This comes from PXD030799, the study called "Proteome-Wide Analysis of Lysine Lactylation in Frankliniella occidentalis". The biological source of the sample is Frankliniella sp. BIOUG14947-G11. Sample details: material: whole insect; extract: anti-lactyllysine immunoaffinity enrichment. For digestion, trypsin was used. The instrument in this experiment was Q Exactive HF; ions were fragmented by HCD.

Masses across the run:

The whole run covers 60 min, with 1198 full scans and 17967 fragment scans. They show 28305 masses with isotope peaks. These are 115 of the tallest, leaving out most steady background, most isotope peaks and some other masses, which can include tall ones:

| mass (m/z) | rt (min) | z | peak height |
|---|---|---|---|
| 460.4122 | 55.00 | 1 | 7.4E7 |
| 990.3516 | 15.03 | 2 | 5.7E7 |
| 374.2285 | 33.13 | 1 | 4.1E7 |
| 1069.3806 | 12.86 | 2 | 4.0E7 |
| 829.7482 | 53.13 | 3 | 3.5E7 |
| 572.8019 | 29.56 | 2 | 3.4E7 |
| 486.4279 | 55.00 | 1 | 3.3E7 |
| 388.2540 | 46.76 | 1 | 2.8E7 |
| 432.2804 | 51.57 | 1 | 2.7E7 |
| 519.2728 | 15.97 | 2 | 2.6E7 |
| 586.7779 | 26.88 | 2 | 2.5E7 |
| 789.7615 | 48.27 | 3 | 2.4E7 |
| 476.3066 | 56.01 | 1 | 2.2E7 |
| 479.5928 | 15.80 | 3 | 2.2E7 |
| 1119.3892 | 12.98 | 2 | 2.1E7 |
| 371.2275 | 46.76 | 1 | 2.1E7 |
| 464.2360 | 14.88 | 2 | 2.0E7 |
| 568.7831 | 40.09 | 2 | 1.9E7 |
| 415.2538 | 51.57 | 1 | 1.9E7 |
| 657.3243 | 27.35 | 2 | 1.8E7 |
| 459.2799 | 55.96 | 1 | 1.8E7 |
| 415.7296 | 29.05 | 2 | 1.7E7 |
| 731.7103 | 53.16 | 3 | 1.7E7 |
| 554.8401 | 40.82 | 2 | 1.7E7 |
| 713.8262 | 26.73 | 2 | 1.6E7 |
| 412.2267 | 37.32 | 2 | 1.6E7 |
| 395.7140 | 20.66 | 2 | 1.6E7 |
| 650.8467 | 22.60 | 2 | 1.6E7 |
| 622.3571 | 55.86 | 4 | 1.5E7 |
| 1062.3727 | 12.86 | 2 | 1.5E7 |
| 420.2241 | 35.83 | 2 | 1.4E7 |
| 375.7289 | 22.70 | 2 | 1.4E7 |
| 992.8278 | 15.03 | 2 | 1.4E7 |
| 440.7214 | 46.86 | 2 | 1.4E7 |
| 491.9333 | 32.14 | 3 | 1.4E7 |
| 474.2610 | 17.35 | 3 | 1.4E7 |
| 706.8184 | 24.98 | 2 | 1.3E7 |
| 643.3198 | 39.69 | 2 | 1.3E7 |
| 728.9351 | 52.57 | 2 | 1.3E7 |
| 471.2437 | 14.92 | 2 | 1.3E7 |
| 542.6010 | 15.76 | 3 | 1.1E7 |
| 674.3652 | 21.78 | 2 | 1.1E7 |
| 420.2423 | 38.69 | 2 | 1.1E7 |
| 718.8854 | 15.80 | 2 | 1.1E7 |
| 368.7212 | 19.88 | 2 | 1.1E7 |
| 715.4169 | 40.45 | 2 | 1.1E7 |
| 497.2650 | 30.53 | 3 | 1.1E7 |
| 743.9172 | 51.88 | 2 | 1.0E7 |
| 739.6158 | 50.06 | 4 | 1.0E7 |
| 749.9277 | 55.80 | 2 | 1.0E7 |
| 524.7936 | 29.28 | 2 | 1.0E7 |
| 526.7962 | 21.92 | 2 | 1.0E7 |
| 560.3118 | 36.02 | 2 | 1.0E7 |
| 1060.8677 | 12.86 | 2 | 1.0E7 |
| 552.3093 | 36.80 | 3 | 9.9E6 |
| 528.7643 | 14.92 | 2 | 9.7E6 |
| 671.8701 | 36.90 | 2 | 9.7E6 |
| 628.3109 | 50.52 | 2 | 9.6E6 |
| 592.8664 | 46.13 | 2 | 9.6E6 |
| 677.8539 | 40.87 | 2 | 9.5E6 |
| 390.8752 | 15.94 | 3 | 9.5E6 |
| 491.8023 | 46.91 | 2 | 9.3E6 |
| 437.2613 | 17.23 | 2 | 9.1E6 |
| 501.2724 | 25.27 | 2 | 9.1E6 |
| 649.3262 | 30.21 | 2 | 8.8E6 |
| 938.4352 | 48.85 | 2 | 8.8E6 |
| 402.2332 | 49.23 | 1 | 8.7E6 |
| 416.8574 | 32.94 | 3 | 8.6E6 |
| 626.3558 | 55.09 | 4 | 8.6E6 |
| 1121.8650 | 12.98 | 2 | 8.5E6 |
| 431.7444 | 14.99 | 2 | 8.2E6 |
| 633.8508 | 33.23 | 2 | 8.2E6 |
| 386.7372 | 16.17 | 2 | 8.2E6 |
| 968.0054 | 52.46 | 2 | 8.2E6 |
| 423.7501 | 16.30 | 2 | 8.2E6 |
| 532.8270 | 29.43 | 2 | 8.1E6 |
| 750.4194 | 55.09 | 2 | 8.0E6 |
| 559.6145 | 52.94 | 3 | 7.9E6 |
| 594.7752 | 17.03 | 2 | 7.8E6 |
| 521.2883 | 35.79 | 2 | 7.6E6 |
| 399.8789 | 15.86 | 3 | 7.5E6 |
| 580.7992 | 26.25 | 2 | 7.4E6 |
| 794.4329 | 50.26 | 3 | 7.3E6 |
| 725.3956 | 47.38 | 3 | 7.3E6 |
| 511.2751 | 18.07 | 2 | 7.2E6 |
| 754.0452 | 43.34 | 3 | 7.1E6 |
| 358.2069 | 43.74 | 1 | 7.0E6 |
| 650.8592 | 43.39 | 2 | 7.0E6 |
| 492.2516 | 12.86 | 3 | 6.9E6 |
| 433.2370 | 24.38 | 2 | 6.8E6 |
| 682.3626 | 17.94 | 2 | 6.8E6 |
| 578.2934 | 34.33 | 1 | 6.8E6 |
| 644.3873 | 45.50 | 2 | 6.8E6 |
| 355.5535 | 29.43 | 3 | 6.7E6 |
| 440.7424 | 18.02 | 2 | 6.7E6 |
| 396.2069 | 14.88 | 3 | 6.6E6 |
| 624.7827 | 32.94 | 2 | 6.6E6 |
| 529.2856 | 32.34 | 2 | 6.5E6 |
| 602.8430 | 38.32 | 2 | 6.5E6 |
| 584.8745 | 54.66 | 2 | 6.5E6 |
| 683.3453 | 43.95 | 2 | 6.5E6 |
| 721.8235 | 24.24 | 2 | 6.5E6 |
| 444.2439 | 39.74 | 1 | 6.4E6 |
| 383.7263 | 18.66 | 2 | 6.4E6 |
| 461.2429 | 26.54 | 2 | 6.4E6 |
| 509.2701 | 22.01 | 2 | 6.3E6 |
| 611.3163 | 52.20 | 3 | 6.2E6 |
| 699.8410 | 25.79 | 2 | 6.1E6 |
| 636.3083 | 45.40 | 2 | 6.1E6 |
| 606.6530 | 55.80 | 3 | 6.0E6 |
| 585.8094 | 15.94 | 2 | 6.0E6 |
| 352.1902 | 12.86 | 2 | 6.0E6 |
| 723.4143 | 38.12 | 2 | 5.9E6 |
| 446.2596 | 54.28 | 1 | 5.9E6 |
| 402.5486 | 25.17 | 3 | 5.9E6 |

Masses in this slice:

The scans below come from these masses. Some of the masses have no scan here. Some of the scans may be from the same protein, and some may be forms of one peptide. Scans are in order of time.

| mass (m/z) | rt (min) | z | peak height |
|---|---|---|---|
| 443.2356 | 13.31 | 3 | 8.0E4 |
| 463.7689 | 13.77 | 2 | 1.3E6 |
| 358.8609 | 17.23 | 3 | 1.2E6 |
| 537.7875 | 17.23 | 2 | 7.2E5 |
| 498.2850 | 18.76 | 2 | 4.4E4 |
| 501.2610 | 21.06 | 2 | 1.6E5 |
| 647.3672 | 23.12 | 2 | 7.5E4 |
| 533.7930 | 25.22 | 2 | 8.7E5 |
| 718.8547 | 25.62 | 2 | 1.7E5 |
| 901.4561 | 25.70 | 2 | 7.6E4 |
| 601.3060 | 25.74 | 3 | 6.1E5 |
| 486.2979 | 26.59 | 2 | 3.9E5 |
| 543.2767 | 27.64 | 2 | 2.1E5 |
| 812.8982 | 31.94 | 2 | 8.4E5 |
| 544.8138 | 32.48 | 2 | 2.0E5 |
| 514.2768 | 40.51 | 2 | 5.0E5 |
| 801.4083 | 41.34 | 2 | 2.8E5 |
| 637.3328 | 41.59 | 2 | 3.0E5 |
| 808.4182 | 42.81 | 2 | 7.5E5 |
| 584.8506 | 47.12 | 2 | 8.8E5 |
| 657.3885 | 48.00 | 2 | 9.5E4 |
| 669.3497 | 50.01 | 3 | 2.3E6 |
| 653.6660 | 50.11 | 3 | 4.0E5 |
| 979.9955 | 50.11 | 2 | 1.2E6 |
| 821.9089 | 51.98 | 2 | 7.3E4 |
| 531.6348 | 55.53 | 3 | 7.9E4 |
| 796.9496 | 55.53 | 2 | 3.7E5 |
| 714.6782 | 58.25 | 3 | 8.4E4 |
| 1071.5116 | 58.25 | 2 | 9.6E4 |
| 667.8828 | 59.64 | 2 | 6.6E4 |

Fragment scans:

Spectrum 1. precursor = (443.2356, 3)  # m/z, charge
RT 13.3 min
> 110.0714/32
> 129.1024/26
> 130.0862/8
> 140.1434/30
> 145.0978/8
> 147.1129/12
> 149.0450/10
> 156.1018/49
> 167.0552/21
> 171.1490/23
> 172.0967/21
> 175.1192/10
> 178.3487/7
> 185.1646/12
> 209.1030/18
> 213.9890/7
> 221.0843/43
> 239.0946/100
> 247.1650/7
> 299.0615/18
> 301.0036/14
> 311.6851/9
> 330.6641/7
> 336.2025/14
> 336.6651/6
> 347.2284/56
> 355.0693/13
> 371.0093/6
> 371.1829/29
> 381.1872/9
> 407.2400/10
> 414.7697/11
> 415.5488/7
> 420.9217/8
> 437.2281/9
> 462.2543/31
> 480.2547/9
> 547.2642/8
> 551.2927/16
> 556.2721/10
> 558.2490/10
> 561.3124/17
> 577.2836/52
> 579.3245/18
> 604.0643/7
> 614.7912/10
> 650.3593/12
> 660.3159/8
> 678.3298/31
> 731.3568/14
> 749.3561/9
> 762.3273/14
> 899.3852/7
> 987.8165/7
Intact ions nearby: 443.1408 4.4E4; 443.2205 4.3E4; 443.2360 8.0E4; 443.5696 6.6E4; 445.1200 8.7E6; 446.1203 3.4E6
Peptide: VVHATAATDDK[Lactyl]K - probable
Source protein: Transcription factor BTF3 (LOC113207681, A0A6J1SFX2, Frankliniella occidentalis)
Fragment matches: 110.0714 [imm(H)], 129.1024 [y1-H2O], 130.0862 [y1-NH3], 147.1129 [y1], 171.1490 [a2], 330.6641 [y5-H2O^2+], 336.2025 [b3], 347.2284 [y2], 381.1872 [int(HATA)], 407.2400 [b4], 437.2281 [p-H2O^3+], 462.2543 [y3], 556.2721 [y10-H2O^2+], 561.3124 [b6-H2O], 577.2836 [y4], 579.3245 [b6], 650.3593 [b7], 660.3159 [y5-H2O], 678.3298 [y5], 731.3568 [y6-H2O]

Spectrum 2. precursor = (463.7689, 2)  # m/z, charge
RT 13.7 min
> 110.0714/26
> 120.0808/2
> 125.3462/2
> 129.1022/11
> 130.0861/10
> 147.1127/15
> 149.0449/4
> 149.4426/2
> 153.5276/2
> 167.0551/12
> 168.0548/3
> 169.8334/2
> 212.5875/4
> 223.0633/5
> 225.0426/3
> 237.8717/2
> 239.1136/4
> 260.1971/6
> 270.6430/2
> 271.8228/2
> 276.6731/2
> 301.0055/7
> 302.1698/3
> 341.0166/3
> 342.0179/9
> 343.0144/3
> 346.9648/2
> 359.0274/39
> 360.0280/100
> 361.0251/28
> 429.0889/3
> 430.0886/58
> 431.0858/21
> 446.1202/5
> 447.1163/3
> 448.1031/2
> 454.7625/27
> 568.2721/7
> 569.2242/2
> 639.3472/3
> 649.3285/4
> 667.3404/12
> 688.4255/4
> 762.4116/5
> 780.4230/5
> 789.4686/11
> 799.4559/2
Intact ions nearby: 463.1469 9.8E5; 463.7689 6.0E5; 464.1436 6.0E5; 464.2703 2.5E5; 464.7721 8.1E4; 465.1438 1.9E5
Peptide: HTK[Lactyl]EVLK - probable
Source protein: Cytochrome c oxidase subunit 3 (COX3, A0A0D3M0A6, Frankliniella occidentalis)
Fragment matches: 110.0714 [imm(H)], 129.1022 [y1-H2O], 130.0861 [y1-NH3], 147.1127 [y1], 239.1136 [b2], 260.1971 [y2], 454.7625 [p-H2O^2+], 568.2721 [b4], 639.3472 [a5], 649.3285 [b5-H2O], 667.3404 [b5], 688.4255 [y5], 762.4116 [b6-H2O], 780.4230 [b6], 789.4686 [y6]

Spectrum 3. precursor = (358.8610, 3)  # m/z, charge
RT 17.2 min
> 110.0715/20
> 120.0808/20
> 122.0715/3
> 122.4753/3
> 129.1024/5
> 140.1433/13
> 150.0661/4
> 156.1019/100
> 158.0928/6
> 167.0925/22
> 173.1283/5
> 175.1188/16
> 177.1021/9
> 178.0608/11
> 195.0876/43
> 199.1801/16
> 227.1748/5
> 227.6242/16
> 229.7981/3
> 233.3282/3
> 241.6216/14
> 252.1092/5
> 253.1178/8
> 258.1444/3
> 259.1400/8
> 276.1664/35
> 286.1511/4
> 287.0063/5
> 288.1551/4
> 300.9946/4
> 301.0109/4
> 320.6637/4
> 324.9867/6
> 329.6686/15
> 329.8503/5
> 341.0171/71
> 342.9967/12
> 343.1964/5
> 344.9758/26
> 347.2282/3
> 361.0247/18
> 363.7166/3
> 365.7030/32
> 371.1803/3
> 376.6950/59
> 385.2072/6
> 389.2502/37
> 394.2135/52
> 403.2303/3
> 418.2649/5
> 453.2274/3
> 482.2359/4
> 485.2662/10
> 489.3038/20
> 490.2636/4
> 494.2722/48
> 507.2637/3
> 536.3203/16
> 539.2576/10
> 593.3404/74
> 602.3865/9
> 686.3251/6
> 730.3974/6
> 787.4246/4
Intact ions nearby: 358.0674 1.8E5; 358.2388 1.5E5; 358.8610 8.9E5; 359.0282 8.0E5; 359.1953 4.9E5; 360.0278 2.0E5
Peptide: SK[Lactyl]GHGFITR - probable
Source protein: Cold shock domain-containing protein CG9705 (LOC113214863, A0A6J1T9A1, Frankliniella occidentalis)
Fragment matches: 110.0715 [imm(H)], 120.0808 [imm(F)], 158.0928 [y1-NH3], 167.0925 [int(GH-CO)], 175.1188 [y1], 195.0876 [int(GH)], 241.6216 [b4^2+], 252.1092 [int(GHG)], 258.1444 [int(K[Lactyl]G)], 259.1400 [y2-NH3], 276.1664 [y2], 288.1551 [b2], 329.8503 [y8^3+], 365.7030 [y6^2+], 385.2072 [y7-H2O^2+], 389.2502 [y3], 394.2135 [y7^2+], 482.2359 [b4], 485.2662 [y8-H2O^2+], 494.2722 [y8^2+], 536.3203 [y4], 539.2576 [b5], 593.3404 [y5], 686.3251 [b6], 730.3974 [y6], 787.4246 [y7]

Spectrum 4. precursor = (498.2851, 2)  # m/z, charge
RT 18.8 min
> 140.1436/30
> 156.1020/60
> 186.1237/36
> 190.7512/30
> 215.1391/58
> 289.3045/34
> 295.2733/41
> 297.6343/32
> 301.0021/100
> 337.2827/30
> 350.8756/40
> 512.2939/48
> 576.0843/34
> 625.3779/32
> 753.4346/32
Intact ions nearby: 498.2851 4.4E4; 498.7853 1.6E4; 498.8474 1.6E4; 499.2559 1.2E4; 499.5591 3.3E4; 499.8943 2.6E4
Peptide: EIQLK[Lactyl]HR - probable
Source protein: Lethal(2) giant larvae protein homolog 1 (LOC113210031, A0A9C6X453, Frankliniella occidentalis)
Fragment matches: 215.1391 [a2], 512.2939 [y3], 625.3779 [y4], 753.4346 [y5]

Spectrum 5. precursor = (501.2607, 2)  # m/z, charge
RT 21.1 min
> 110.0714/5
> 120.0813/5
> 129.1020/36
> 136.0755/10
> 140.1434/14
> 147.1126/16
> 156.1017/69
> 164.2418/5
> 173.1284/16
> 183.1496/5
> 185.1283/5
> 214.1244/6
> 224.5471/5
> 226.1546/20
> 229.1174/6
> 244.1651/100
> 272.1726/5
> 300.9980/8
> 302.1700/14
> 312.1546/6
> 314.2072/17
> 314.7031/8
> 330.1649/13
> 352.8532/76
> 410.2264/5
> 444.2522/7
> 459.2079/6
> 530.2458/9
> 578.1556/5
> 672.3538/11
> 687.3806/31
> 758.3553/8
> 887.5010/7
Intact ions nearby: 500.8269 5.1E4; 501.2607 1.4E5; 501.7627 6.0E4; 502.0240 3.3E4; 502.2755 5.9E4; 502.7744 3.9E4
Peptide: K[Lactyl]EEALDPK - probable
Source protein: Neurochondrin homolog (LOC113216684, A0A6J1TKQ8, Frankliniella occidentalis)
Fragment matches: 129.1020 [y1-H2O], 147.1126 [y1], 173.1284 [a1], 226.1546 [y2-H2O], 244.1651 [y2], 302.1700 [a2], 312.1546 [b2-H2O], 330.1649 [b2], 459.2079 [b3], 530.2458 [b4], 672.3538 [y6], 758.3553 [b6]

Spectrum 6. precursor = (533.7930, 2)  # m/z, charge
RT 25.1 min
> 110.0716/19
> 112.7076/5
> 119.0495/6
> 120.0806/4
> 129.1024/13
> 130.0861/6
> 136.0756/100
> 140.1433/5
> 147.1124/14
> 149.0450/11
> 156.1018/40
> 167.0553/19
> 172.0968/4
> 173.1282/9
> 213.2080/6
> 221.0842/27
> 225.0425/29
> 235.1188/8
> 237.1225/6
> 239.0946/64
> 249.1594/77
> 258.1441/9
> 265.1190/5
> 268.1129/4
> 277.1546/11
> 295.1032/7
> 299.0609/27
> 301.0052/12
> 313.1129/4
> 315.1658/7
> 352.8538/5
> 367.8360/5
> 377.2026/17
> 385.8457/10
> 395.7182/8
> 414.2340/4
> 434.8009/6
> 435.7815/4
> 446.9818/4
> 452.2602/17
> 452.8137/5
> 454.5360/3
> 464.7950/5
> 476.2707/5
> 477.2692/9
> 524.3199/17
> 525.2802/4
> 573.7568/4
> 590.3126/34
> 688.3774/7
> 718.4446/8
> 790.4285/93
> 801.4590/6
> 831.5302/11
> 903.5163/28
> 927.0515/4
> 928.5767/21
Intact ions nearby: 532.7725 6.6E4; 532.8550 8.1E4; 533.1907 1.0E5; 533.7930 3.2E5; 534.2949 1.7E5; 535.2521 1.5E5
Peptide: YLK[Lactyl]NVTEK - probable
Source protein: Large ribosomal subunit protein uL22 (LOC113214009, A0A6J1TBI5, Frankliniella occidentalis)
Fragment matches: 129.1024 [y1-H2O], 130.0861 [y1-NH3], 136.0756 [imm(Y)], 147.1124 [y1], 249.1594 [a2], 258.1441 [y2-H2O], 277.1546 [b2], 315.1658 [int(K[Lactyl]N)], 377.2026 [y3], 395.7182 [y6^2+], 414.2340 [int(K[Lactyl]NV)], 452.2602 [y7^2+], 476.2707 [y4], 477.2692 [b3], 525.2802 [p-NH3^2+], 590.3126 [y5], 790.4285 [y6], 903.5163 [y7]

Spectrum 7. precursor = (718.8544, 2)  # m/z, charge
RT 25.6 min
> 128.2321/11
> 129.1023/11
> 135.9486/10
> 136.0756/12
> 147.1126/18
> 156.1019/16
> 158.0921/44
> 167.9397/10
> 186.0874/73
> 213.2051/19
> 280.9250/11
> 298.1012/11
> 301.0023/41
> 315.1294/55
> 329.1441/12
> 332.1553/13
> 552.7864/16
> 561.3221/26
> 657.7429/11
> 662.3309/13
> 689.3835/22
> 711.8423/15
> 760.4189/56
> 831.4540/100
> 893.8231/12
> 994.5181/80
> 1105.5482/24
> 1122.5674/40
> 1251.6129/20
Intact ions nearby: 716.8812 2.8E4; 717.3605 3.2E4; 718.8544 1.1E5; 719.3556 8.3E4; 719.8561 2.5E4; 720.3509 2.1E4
Peptide: NAEQYAAQDK[Lactyl]VK - probable
Source protein: Heat shock 70 kDa protein cognate 5 (LOC113210248, A0A6J1SSU2, Frankliniella occidentalis)
Fragment matches: 129.1023 [y1-H2O], 136.0756 [imm(Y)], 147.1126 [y1], 158.0921 [a2], 186.0874 [b2], 298.1012 [b3-NH3], 315.1294 [b3], 329.1441 [int(AEQ)], 552.7864 [y9-H2O^2+], 561.3221 [y4], 689.3835 [y5], 760.4189 [y6], 831.4540 [y7], 994.5181 [y8], 1105.5482 [y9-NH3], 1122.5674 [y9], 1251.6129 [y10]

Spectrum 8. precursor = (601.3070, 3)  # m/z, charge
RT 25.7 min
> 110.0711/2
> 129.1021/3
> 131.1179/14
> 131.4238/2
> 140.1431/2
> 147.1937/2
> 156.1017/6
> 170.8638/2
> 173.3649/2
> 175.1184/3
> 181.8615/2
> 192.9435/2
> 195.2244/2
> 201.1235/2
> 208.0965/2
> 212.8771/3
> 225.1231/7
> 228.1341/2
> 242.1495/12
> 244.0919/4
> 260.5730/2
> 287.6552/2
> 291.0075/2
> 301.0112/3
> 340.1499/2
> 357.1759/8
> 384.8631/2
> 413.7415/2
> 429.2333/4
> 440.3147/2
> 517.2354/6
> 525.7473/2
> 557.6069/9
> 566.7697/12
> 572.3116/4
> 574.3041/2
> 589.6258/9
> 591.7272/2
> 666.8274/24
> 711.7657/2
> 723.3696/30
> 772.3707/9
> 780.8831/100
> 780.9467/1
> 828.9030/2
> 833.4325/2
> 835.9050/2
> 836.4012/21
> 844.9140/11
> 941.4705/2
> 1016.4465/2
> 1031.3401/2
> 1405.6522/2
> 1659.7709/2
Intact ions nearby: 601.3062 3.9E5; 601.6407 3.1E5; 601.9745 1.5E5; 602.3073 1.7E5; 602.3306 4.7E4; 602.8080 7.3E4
Peptide: LQDIK[Lactyl]VENTDENRR - probable
Source protein: Fructose-bisphosphate aldolase (LOC113208513, A0A6J1SS56, Frankliniella occidentalis)
Fragment matches: 175.1184 [y1], 225.1231 [b2-NH3], 242.1495 [b2], 244.0919 [int(QD)], 287.6552 [y4^2+], 340.1499 [b3-NH3], 357.1759 [b3], 429.2333 [int(DIK[Lactyl])], 517.2354 [y8^2+], 566.7697 [y9^2+], 574.3041 [y4], 666.8274 [y10^2+], 723.3696 [y11^2+], 772.3707 [y6-H2O], 780.8831 [y12^2+], 835.9050 [y13-H2O^2+], 836.4012 [y13-NH3^2+], 844.9140 [y13^2+], 1016.4465 [y8-NH3]

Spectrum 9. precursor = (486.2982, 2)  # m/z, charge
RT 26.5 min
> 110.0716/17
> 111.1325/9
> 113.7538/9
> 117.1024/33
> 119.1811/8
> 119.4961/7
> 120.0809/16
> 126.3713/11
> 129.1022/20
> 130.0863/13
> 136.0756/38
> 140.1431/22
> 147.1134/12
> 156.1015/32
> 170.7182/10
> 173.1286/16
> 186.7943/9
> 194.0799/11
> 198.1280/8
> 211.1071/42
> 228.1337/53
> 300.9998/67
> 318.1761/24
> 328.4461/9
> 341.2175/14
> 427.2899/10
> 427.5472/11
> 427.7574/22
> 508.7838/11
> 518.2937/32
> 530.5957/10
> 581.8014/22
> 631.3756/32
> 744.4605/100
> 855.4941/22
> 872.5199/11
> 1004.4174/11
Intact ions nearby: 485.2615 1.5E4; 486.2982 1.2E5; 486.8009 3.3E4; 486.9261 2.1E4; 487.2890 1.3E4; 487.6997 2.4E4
Peptide: VQLIK[Lactyl]NGK - probable
Source protein: Small ribosomal subunit protein uS12 (LOC113206598, A0A6J1SBG6, Frankliniella occidentalis)
Fragment matches: 129.1022 [y1-H2O], 130.0863 [y1-NH3], 147.1134 [y1], 211.1071 [b2-NH3], 228.1337 [b2], 318.1761 [y3], 341.2175 [b3], 427.2899 [int(LIK[Lactyl])], 518.2937 [y4], 631.3756 [y5], 744.4605 [y6], 855.4941 [y7-NH3], 872.5199 [y7]

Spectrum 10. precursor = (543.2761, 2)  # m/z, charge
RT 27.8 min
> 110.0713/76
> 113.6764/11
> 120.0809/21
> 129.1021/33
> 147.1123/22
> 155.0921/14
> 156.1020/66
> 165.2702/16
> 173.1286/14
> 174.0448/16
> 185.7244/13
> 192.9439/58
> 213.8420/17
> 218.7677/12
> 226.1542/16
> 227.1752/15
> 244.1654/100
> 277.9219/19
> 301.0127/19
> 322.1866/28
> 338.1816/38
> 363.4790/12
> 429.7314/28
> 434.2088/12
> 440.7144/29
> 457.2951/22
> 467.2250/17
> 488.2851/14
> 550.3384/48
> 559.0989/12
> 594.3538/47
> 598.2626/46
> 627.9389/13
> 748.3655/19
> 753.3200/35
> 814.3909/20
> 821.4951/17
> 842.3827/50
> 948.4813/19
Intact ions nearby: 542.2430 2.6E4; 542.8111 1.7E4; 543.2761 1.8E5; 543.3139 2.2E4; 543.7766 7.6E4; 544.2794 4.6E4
Peptide: HK[Lactyl]EMPFPK - probable
Source protein: Beta-casein (CSN2, P02666, Bos taurus), a common contaminant
Fragment matches: 110.0713 [imm(H)], 120.0809 [imm(F)], 129.1021 [y1-H2O], 147.1123 [y1], 226.1542 [y2-H2O], 244.1654 [y2], 338.1816 [b2], 467.2250 [b3], 488.2851 [y4], 598.2626 [b4], 748.3655 [y6], 814.3909 [a6], 842.3827 [b6], 948.4813 [y7]

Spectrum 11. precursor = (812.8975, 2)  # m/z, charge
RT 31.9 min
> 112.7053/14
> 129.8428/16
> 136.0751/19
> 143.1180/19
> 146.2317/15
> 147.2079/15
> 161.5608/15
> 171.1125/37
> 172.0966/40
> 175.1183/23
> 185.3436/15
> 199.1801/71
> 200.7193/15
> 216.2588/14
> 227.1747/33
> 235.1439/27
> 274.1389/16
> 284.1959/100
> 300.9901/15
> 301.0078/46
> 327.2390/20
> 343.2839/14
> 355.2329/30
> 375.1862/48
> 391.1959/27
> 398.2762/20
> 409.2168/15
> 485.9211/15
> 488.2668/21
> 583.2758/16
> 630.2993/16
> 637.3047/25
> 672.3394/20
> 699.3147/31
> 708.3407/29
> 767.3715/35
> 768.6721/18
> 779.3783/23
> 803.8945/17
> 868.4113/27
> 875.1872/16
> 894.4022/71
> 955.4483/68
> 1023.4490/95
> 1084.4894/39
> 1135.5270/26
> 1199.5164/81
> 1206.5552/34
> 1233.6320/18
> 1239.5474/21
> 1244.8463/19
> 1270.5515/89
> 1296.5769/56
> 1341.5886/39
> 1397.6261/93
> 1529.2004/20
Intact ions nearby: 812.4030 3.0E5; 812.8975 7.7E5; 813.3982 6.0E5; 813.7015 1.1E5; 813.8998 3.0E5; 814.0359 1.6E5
Peptide: GILAADESTSTM[Oxidation]GK[Lactyl]R - probable
Source protein: Fructose-bisphosphate aldolase (LOC113208513, A0A6J1SS56, Frankliniella occidentalis)
Fragment matches: 143.1180 [a2], 171.1125 [b2], 175.1183 [y1], 284.1959 [b3], 327.2390 [a4], 355.2329 [b4], 767.3715 [y6], 803.8945 [p-H2O^2+], 868.4113 [y7], 955.4483 [y8], 1084.4894 [y9], 1199.5164 [y10], 1206.5552 [y11-CH4SO], 1270.5515 [y11], 1341.5886 [y12]

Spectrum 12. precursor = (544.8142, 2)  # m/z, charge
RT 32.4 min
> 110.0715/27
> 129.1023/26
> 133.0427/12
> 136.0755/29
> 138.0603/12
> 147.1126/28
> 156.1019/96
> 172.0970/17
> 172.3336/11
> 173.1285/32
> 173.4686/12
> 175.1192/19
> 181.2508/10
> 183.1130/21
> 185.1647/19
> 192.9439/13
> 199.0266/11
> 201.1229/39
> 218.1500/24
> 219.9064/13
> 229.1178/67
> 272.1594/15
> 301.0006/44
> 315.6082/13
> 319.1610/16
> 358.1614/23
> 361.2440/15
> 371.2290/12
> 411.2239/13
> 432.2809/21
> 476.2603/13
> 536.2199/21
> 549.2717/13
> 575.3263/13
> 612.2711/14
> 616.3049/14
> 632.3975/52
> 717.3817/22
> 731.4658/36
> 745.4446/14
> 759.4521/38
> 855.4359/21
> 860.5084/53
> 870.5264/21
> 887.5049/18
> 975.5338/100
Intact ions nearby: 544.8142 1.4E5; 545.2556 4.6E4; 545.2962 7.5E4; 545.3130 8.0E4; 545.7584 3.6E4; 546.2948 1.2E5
Peptide: IDEVK[Lactyl]ATIK - probable
Source protein: Large ribosomal subunit protein uL1 (LOC113206146, A0A9C6TWX5, Frankliniella occidentalis)
Fragment matches: 129.1023 [y1-H2O], 147.1126 [y1], 201.1229 [a2], 229.1178 [b2], 358.1614 [b3], 361.2440 [y3], 371.2290 [int(VK[Lactyl]A)], 432.2809 [y4], 632.3975 [y5], 731.4658 [y6], 860.5084 [y7], 975.5338 [y8]

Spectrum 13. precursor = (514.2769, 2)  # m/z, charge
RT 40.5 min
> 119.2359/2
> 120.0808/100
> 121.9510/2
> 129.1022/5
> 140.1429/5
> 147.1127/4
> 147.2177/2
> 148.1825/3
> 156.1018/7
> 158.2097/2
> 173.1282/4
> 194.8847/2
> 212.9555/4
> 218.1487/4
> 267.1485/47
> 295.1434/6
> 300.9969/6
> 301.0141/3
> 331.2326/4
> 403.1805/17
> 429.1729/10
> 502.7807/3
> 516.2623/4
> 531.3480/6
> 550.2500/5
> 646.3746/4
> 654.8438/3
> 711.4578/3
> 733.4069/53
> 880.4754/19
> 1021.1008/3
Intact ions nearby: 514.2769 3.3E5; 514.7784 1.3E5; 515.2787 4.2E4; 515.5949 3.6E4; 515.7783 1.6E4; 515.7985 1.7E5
Peptide: FFSDK[Lactyl]IAK - probable
Source protein: Kappa-casein (CSN3, P02668, Bos taurus), a common contaminant
Fragment matches: 120.0808 [imm(F)], 129.1022 [y1-H2O], 147.1127 [y1], 218.1487 [y2], 267.1485 [a2], 295.1434 [b2], 331.2326 [y3], 403.1805 [int(SDK[Lactyl])], 516.2623 [int(SDK[Lactyl]I)], 531.3480 [y4], 550.2500 [int(FSDK[Lactyl])], 646.3746 [y5], 733.4069 [y6], 880.4754 [y7]

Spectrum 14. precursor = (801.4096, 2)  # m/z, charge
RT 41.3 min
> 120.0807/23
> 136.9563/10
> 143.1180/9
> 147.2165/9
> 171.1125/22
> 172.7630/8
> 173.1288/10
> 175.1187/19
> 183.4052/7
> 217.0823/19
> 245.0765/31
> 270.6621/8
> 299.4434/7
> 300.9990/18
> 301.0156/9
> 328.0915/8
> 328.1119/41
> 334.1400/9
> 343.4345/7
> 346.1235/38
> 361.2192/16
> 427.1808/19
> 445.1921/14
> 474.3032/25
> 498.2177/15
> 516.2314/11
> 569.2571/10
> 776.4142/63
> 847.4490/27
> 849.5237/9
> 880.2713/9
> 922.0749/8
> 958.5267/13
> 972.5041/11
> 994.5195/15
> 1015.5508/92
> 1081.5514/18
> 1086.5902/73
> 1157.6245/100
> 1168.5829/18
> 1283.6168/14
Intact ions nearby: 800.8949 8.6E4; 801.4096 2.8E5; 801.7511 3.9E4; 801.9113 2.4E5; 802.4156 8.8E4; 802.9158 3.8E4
Peptide: DETVAAGQNELLK[Carboxymethyl]R - favoured
Source protein: Fructose-bisphosphate aldolase (LOC113208513, A0A6J1SS56, Frankliniella occidentalis), if the peptide is right
Fragment matches: 143.1180 [int(VA-CO)], 171.1125 [int(VA)], 175.1187 [y1], 217.0823 [a2], 245.0765 [b2], 328.1119 [b3-H2O], 346.1235 [b3], 361.2192 [y2], 427.1808 [b4-H2O], 445.1921 [b4], 474.3032 [y3], 498.2177 [b5-H2O], 516.2314 [b5], 569.2571 [b6-H2O], 958.5267 [y7], 1015.5508 [y8], 1086.5902 [y9], 1157.6245 [y10]

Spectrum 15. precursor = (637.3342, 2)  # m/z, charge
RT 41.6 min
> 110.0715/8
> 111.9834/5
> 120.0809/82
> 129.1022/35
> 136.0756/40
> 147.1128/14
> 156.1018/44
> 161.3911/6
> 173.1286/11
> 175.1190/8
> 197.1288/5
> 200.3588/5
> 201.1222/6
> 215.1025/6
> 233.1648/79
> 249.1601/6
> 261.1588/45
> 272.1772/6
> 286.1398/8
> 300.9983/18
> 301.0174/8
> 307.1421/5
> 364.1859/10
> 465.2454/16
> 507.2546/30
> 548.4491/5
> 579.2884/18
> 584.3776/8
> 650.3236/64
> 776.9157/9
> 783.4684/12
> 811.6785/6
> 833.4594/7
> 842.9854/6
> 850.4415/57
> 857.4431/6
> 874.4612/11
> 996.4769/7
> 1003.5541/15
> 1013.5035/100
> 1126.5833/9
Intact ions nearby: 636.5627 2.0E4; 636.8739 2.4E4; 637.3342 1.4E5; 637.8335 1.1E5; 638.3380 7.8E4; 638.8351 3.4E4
Peptide: FLYK[Lactyl]ANGFNK - probable
Source protein: Cytochrome b-c1 complex subunit 7 (LOC113211211, A0A6J1T147, Frankliniella occidentalis)
Fragment matches: 120.0809 [imm(F)], 129.1022 [y1-H2O], 136.0756 [imm(Y)], 147.1128 [y1], 233.1648 [a2], 261.1588 [b2], 364.1859 [int(YK[Lactyl])], 465.2454 [y4], 507.2546 [b8^2+], 579.2884 [y5], 650.3236 [y6], 850.4415 [y7], 996.4769 [b8-NH3], 1013.5035 [b8], 1126.5833 [y9]

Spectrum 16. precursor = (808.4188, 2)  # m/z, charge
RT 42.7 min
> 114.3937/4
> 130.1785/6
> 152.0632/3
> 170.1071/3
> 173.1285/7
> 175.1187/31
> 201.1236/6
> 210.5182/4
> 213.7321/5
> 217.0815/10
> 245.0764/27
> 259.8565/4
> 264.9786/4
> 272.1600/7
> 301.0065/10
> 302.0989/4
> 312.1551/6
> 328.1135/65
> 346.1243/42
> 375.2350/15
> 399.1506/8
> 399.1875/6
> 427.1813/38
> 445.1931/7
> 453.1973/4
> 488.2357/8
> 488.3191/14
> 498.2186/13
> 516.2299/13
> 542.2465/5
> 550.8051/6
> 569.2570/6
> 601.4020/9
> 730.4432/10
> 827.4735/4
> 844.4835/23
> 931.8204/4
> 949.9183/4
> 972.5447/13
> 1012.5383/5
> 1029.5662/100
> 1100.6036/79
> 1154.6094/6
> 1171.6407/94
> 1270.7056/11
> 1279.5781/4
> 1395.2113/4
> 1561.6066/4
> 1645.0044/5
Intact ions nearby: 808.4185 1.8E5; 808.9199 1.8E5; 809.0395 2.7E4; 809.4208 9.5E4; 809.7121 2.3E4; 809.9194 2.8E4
Peptide: DETVAAGQNELLK[Lactyl]R - probable
Source protein: Fructose-bisphosphate aldolase (LOC113208513, A0A6J1SS56, Frankliniella occidentalis)
Fragment matches: 173.1285 [int(TV-CO)], 175.1187 [y1], 201.1236 [int(TV)], 217.0815 [a2], 245.0764 [b2], 272.1600 [int(TVA)], 328.1135 [b3-H2O], 346.1243 [b3], 375.2350 [y2], 427.1813 [b4-H2O], 445.1931 [b4], 488.2357 [a5], 488.3191 [y3], 498.2186 [b5-H2O], 516.2299 [b5], 550.8051 [y9^2+], 569.2570 [b6-H2O], 601.4020 [y4], 730.4432 [y5], 844.4835 [y6], 972.5447 [y7], 1012.5383 [y8-NH3], 1029.5662 [y8], 1100.6036 [y9], 1154.6094 [y10-NH3], 1171.6407 [y10], 1270.7056 [y11]

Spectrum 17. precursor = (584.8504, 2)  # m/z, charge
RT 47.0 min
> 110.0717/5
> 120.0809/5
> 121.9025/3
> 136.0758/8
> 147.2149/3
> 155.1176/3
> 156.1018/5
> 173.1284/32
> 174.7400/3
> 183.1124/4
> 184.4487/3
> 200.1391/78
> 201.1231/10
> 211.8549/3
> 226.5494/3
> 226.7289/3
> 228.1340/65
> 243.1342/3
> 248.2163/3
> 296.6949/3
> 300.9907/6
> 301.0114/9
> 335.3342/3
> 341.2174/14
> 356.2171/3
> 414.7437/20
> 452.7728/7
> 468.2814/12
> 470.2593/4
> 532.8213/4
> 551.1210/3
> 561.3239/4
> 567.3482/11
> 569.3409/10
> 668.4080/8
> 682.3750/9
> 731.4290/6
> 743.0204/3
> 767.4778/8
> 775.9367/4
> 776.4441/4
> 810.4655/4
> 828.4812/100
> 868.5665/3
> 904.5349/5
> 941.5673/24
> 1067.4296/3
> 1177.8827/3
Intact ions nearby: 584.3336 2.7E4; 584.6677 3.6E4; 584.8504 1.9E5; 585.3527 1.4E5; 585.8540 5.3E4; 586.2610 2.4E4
Peptide: NIIPGIKVDK[Lactyl] - outside chance; NIIPGIK[Lactyl]VDK - outside chance
Too few site-determining ions to place the modification firmly.
Source protein: Fructose-bisphosphate aldolase (LOC113208513, A0A6J1SS56, Frankliniella occidentalis), if the peptide is right
Fragment matches (top candidate): 200.1391 [a2], 201.1231 [y1-H2O], 228.1340 [b2], 341.2174 [b3], 414.7437 [y7^2+], 561.3239 [y4], 731.4290 [y6], 810.4655 [y7-H2O], 828.4812 [y7], 941.5673 [y8]

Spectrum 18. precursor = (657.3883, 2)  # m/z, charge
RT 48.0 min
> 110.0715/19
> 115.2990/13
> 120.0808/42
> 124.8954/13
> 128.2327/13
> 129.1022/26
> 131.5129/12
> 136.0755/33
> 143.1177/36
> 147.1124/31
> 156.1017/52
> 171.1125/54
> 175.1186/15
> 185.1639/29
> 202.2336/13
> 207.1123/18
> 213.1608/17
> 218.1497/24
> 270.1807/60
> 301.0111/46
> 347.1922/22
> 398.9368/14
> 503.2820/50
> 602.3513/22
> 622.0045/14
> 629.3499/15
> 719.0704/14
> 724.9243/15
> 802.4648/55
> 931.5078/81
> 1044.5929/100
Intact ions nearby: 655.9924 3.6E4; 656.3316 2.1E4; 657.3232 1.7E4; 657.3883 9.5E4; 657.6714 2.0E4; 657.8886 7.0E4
Peptide: GIVLEK[Lactyl]VGVEAK - probable
Source protein: Small ribosomal subunit protein uS12 (LOC113206598, A0A6J1SBG6, Frankliniella occidentalis)
Fragment matches: 129.1022 [y1-H2O], 143.1177 [a2], 147.1124 [y1], 171.1125 [b2], 185.1639 [int(IV-CO)], 213.1608 [int(IV)], 218.1497 [y2], 270.1807 [b3], 347.1922 [y3], 503.2820 [y5], 602.3513 [y6], 802.4648 [y7], 931.5078 [y8], 1044.5929 [y9]

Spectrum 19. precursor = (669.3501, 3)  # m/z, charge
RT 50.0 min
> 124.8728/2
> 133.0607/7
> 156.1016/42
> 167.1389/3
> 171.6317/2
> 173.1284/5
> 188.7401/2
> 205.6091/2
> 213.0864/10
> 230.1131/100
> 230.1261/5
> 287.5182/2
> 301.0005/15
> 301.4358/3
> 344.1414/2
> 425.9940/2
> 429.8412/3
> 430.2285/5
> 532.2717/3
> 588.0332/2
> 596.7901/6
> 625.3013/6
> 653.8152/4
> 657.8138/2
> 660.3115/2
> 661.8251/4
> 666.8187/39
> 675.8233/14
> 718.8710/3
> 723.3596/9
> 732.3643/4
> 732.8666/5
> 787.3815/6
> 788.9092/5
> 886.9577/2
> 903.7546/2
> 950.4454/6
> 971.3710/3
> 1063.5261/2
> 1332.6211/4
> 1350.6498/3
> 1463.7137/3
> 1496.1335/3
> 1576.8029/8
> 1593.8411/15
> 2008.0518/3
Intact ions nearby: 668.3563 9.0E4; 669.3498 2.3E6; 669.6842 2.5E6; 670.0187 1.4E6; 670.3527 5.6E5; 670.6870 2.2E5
Peptide: ALNDHHVYLEGTLLK[Lactyl]PN - probable
Source protein: Fructose-bisphosphate aldolase (LOC113208513, A0A6J1SS56, Frankliniella occidentalis)
Fragment matches: 133.0607 [y1], 213.0864 [y2-NH3], 230.1131 [y2], 430.2285 [y3], 532.2717 [b9^2+], 596.7901 [b10^2+], 625.3013 [b11^2+], 666.8187 [b12-H2O^2+], 675.8233 [b12^2+], 723.3596 [b13-H2O^2+], 732.3643 [b13^2+], 732.8666 [b13^2+ 13C], 787.3815 [b7], 788.9092 [b14^2+], 950.4454 [b8], 1063.5261 [b9], 1332.6211 [b12-H2O], 1350.6498 [b12], 1463.7137 [b13], 1576.8029 [b14]

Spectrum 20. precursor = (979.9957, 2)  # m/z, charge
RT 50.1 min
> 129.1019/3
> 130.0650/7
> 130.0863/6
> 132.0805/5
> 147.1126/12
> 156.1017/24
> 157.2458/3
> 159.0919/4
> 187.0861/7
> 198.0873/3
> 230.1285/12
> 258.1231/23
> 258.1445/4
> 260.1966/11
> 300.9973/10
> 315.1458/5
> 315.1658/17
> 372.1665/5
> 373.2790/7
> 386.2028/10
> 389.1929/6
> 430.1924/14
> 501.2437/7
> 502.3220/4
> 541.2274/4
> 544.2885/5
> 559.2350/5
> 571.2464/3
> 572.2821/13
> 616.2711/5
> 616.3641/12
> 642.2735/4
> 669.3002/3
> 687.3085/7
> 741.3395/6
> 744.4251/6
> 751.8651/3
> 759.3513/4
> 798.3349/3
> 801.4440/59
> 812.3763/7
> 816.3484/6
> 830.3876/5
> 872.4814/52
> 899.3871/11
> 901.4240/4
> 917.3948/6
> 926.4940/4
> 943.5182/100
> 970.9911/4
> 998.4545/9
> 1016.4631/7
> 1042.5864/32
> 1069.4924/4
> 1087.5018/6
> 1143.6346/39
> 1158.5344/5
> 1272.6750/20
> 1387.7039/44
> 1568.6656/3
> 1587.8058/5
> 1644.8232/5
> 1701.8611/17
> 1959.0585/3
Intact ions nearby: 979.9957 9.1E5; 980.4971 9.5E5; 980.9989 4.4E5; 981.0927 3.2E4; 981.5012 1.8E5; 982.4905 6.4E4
Peptide: AWGGK[Lactyl]DETVAAGQNELLK - probable
Source protein: Fructose-bisphosphate aldolase (LOC113208513, A0A6J1SS56, Frankliniella occidentalis)
Fragment matches: 129.1019 [y1-H2O], 130.0863 [y1-NH3], 147.1126 [y1], 159.0919 [imm(W)], 230.1285 [a2], 258.1231 [b2], 258.1445 [int(GK[Lactyl])], 260.1966 [y2], 315.1458 [b3], 315.1658 [int(GGK[Lactyl])], 372.1665 [b4], 373.2790 [y3], 430.1924 [int(GGK[Lactyl]D)], 501.2437 [int(WGGK[Lactyl])], 502.3220 [y4], 544.2885 [a5], 572.2821 [b5], 616.3641 [y5], 669.3002 [b6-H2O], 687.3085 [b6], 744.4251 [y6], 798.3349 [b7-H2O], 801.4440 [y7], 816.3484 [b7], 872.4814 [y8], 899.3871 [b8-H2O], 917.3948 [b8], 926.4940 [y9-NH3], 943.5182 [y9], 970.9911 [p-H2O^2+], 998.4545 [b9-H2O], 1016.4631 [b9], 1042.5864 [y10], 1069.4924 [b10-H2O], 1087.5018 [b10], 1143.6346 [y11], 1158.5344 [b11], 1272.6750 [y12], 1387.7039 [y13], 1587.8058 [y14], 1701.8611 [y16]

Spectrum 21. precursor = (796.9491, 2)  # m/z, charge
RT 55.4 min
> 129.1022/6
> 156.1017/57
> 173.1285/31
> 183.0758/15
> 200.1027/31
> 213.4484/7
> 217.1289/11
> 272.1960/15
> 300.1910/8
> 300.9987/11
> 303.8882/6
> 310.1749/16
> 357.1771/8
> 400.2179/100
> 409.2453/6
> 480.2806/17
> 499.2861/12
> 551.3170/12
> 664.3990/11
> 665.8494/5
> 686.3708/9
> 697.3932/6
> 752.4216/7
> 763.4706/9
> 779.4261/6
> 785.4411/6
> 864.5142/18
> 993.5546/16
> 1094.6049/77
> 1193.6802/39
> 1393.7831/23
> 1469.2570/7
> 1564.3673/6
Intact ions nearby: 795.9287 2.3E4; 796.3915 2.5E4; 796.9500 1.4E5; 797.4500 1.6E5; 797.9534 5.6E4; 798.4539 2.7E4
Peptide: AQK[Lactyl]VTETVLAAVYK - probable
Source protein: Fructose-bisphosphate aldolase (LOC113208513, A0A6J1SS56, Frankliniella occidentalis)
Fragment matches: 129.1022 [y1-H2O], 183.0758 [b2-NH3], 200.1027 [b2], 272.1960 [int(K[Lactyl]V-CO)], 300.1910 [int(K[Lactyl]V)], 310.1749 [y2], 400.2179 [b3], 409.2453 [y3], 480.2806 [y4], 499.2861 [b4], 551.3170 [y5], 664.3990 [y6], 697.3932 [y12^2+], 752.4216 [y13-H2O^2+], 763.4706 [y7], 864.5142 [y8], 993.5546 [y9], 1094.6049 [y10], 1193.6802 [y11], 1393.7831 [y12]

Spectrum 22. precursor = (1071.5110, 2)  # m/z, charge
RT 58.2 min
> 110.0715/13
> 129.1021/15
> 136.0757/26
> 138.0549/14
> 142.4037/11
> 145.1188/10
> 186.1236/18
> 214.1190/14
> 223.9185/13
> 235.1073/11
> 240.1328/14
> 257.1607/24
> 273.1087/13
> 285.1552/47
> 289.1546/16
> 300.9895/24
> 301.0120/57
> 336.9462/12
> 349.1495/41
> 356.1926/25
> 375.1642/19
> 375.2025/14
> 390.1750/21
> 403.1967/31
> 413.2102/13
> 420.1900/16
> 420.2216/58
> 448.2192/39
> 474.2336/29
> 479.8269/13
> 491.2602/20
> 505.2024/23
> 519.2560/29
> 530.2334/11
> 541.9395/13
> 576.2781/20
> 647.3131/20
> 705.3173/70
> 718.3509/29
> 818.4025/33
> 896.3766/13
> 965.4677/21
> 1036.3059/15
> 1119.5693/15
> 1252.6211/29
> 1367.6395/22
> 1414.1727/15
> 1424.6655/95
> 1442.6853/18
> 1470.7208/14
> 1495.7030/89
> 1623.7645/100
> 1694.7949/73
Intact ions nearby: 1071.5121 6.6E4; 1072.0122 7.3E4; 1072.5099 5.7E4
Peptide: YAGGVAGAAGDSSLFIK[Lactyl]DHAY - probable
Source protein: Fructose-bisphosphate aldolase (LOC113208513, A0A6J1SS56, Frankliniella occidentalis)
Fragment matches: 110.0715 [imm(H)], 136.0757 [imm(Y)], 214.1190 [int(GGV)], 235.1073 [b2], 285.1552 [int(AGGV)], 349.1495 [b4], 390.1750 [y3], 420.2216 [a5], 448.2192 [b5], 491.2602 [a6], 505.2024 [y4], 519.2560 [b6], 576.2781 [b7], 647.3131 [b8], 705.3173 [y5], 718.3509 [b9], 818.4025 [y6], 965.4677 [y7], 1252.6211 [y10], 1367.6395 [y11], 1424.6655 [y12], 1495.7030 [y13], 1623.7645 [y15], 1694.7949 [y16]

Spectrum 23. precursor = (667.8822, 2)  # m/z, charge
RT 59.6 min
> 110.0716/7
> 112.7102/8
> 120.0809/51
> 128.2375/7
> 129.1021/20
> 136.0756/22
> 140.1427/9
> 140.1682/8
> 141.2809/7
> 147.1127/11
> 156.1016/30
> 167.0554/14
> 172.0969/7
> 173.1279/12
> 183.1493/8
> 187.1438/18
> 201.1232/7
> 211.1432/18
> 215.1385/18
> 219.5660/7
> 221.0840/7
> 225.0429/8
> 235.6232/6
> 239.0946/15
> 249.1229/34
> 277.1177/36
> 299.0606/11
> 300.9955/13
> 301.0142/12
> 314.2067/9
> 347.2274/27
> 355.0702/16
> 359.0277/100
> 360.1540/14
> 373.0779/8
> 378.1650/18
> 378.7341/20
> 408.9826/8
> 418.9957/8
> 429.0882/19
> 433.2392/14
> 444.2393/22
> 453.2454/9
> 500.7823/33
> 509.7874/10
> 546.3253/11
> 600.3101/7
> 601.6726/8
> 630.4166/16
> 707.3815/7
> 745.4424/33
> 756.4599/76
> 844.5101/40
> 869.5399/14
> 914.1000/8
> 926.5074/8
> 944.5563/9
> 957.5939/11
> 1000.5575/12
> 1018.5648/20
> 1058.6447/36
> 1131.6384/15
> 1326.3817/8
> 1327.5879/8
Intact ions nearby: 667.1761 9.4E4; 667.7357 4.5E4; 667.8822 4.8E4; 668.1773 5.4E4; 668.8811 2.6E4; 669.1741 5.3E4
Peptide: FETLVDGLIK[Lactyl]K - probable
Source protein: Heat shock 70 kDa protein cognate 5 (LOC113210248, A0A6J1SSU2, Frankliniella occidentalis)
Fragment matches: 120.0809 [imm(F)], 129.1021 [y1-H2O], 147.1127 [y1], 249.1229 [a2], 277.1177 [b2], 314.2067 [int(TLV)], 347.2274 [y2], 360.1540 [b3-H2O], 378.1650 [b3], 630.4166 [y5], 745.4424 [y6], 844.5101 [y7], 957.5939 [y8], 1058.6447 [y9]

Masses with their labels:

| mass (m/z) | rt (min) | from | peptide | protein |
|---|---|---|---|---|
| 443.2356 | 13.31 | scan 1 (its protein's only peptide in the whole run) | VVHATAATDDK[Lactyl]K | Transcription factor BTF3 (A0A6J1SFX2) (rests on one peptide) |
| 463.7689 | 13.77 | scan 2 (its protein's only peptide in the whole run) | HTK[Lactyl]EVLK | COX3 (rests on one peptide) |
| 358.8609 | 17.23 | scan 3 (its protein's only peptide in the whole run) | SK[Lactyl]GHGFITR | Cold shock domain-containing protein CG9705 (A0A6J1T9A1) (rests on one peptide) |
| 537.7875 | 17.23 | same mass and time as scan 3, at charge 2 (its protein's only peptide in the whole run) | SK[Lactyl]GHGFITR | Cold shock domain-containing protein CG9705 (A0A6J1T9A1) (rests on one peptide) |
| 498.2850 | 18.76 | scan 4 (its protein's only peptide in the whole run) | EIQLK[Lactyl]HR | Lethal(2) giant larvae protein homolog 1 (A0A9C6X453) (rests on one peptide) |
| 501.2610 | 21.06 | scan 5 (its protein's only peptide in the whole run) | K[Lactyl]EEALDPK | Neurochondrin homolog (A0A6J1TKQ8) (rests on one peptide) |
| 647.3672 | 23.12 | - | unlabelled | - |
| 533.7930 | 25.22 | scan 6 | YLK[Lactyl]NVTEK | Large ribosomal subunit protein uL22 (A0A6J1TBI5) |
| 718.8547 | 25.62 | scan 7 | NAEQYAAQDK[Lactyl]VK | Heat shock 70 kDa protein cognate 5 (A0A6J1SSU2) |
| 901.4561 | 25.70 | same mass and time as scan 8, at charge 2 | LQDIK[Lactyl]VENTDENRR | Fructose-bisphosphate aldolase (A0A6J1SS56) |
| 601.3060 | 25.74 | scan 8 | LQDIK[Lactyl]VENTDENRR | Fructose-bisphosphate aldolase (A0A6J1SS56) |
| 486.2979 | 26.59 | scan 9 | VQLIK[Lactyl]NGK | Small ribosomal subunit protein uS12 (A0A6J1SBG6) |
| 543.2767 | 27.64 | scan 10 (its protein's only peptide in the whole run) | HK[Lactyl]EMPFPK | CSN2 of Bos taurus, a contaminant (rests on one peptide) |
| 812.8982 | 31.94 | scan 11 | GILAADESTSTM[Oxidation]GK[Lactyl]R | Fructose-bisphosphate aldolase (A0A6J1SS56) |
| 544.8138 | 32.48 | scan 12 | IDEVK[Lactyl]ATIK | Large ribosomal subunit protein uL1 (A0A9C6TWX5) |
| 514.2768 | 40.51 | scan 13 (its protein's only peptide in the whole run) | FFSDK[Lactyl]IAK | CSN3 of Bos taurus, a contaminant (rests on one peptide) |
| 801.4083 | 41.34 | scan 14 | DETVAAGQNELLK[Carboxymethyl]R (uncertain) | Fructose-bisphosphate aldolase (A0A6J1SS56), if the peptide is right |
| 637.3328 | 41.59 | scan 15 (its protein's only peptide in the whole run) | FLYK[Lactyl]ANGFNK | Cytochrome b-c1 complex subunit 7 (A0A6J1T147) (rests on one peptide) |
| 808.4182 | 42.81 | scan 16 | DETVAAGQNELLK[Lactyl]R | Fructose-bisphosphate aldolase (A0A6J1SS56) |
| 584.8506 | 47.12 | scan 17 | NIIPGIKVDK[Lactyl] (only a guess) | Fructose-bisphosphate aldolase (A0A6J1SS56), if the peptide is right |
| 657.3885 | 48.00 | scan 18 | GIVLEK[Lactyl]VGVEAK | Small ribosomal subunit protein uS12 (A0A6J1SBG6) |
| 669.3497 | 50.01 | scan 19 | ALNDHHVYLEGTLLK[Lactyl]PN | Fructose-bisphosphate aldolase (A0A6J1SS56) |
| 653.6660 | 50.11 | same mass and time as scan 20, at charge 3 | AWGGK[Lactyl]DETVAAGQNELLK | Fructose-bisphosphate aldolase (A0A6J1SS56) |
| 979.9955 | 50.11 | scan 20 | AWGGK[Lactyl]DETVAAGQNELLK | Fructose-bisphosphate aldolase (A0A6J1SS56) |
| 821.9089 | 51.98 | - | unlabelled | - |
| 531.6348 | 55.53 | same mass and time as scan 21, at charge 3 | AQK[Lactyl]VTETVLAAVYK | Fructose-bisphosphate aldolase (A0A6J1SS56) |
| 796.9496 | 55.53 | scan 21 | AQK[Lactyl]VTETVLAAVYK | Fructose-bisphosphate aldolase (A0A6J1SS56) |
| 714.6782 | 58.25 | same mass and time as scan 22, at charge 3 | YAGGVAGAAGDSSLFIK[Lactyl]DHAY | Fructose-bisphosphate aldolase (A0A6J1SS56) |
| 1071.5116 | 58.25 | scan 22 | YAGGVAGAAGDSSLFIK[Lactyl]DHAY | Fructose-bisphosphate aldolase (A0A6J1SS56) |
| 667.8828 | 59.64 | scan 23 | FETLVDGLIK[Lactyl]K | Heat shock 70 kDa protein cognate 5 (A0A6J1SSU2) |

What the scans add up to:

- Scans 7 and 23: 2 peptides of Heat shock 70 kDa protein cognate 5 (LOC113210248, A0A6J1SSU2, Frankliniella occidentalis). These scans cover residues 350-360 and 563-574 of its 690 residues.
- Scans 8, 11, 16, 19, 20, 21 and 22: 7 peptides of Fructose-bisphosphate aldolase (LOC113208513, A0A6J1SS56, Frankliniella occidentalis). These scans cover residues 29-57, 202-232, 313-331 and 343-363 of its 363 residues. Scans 14 and 17 may belong here too.
- Scans 9 and 18: 2 peptides of Small ribosomal subunit protein uS12 (LOC113206598, A0A6J1SBG6, Frankliniella occidentalis). These scans cover residues 49-60 and 72-79 of its 143 residues.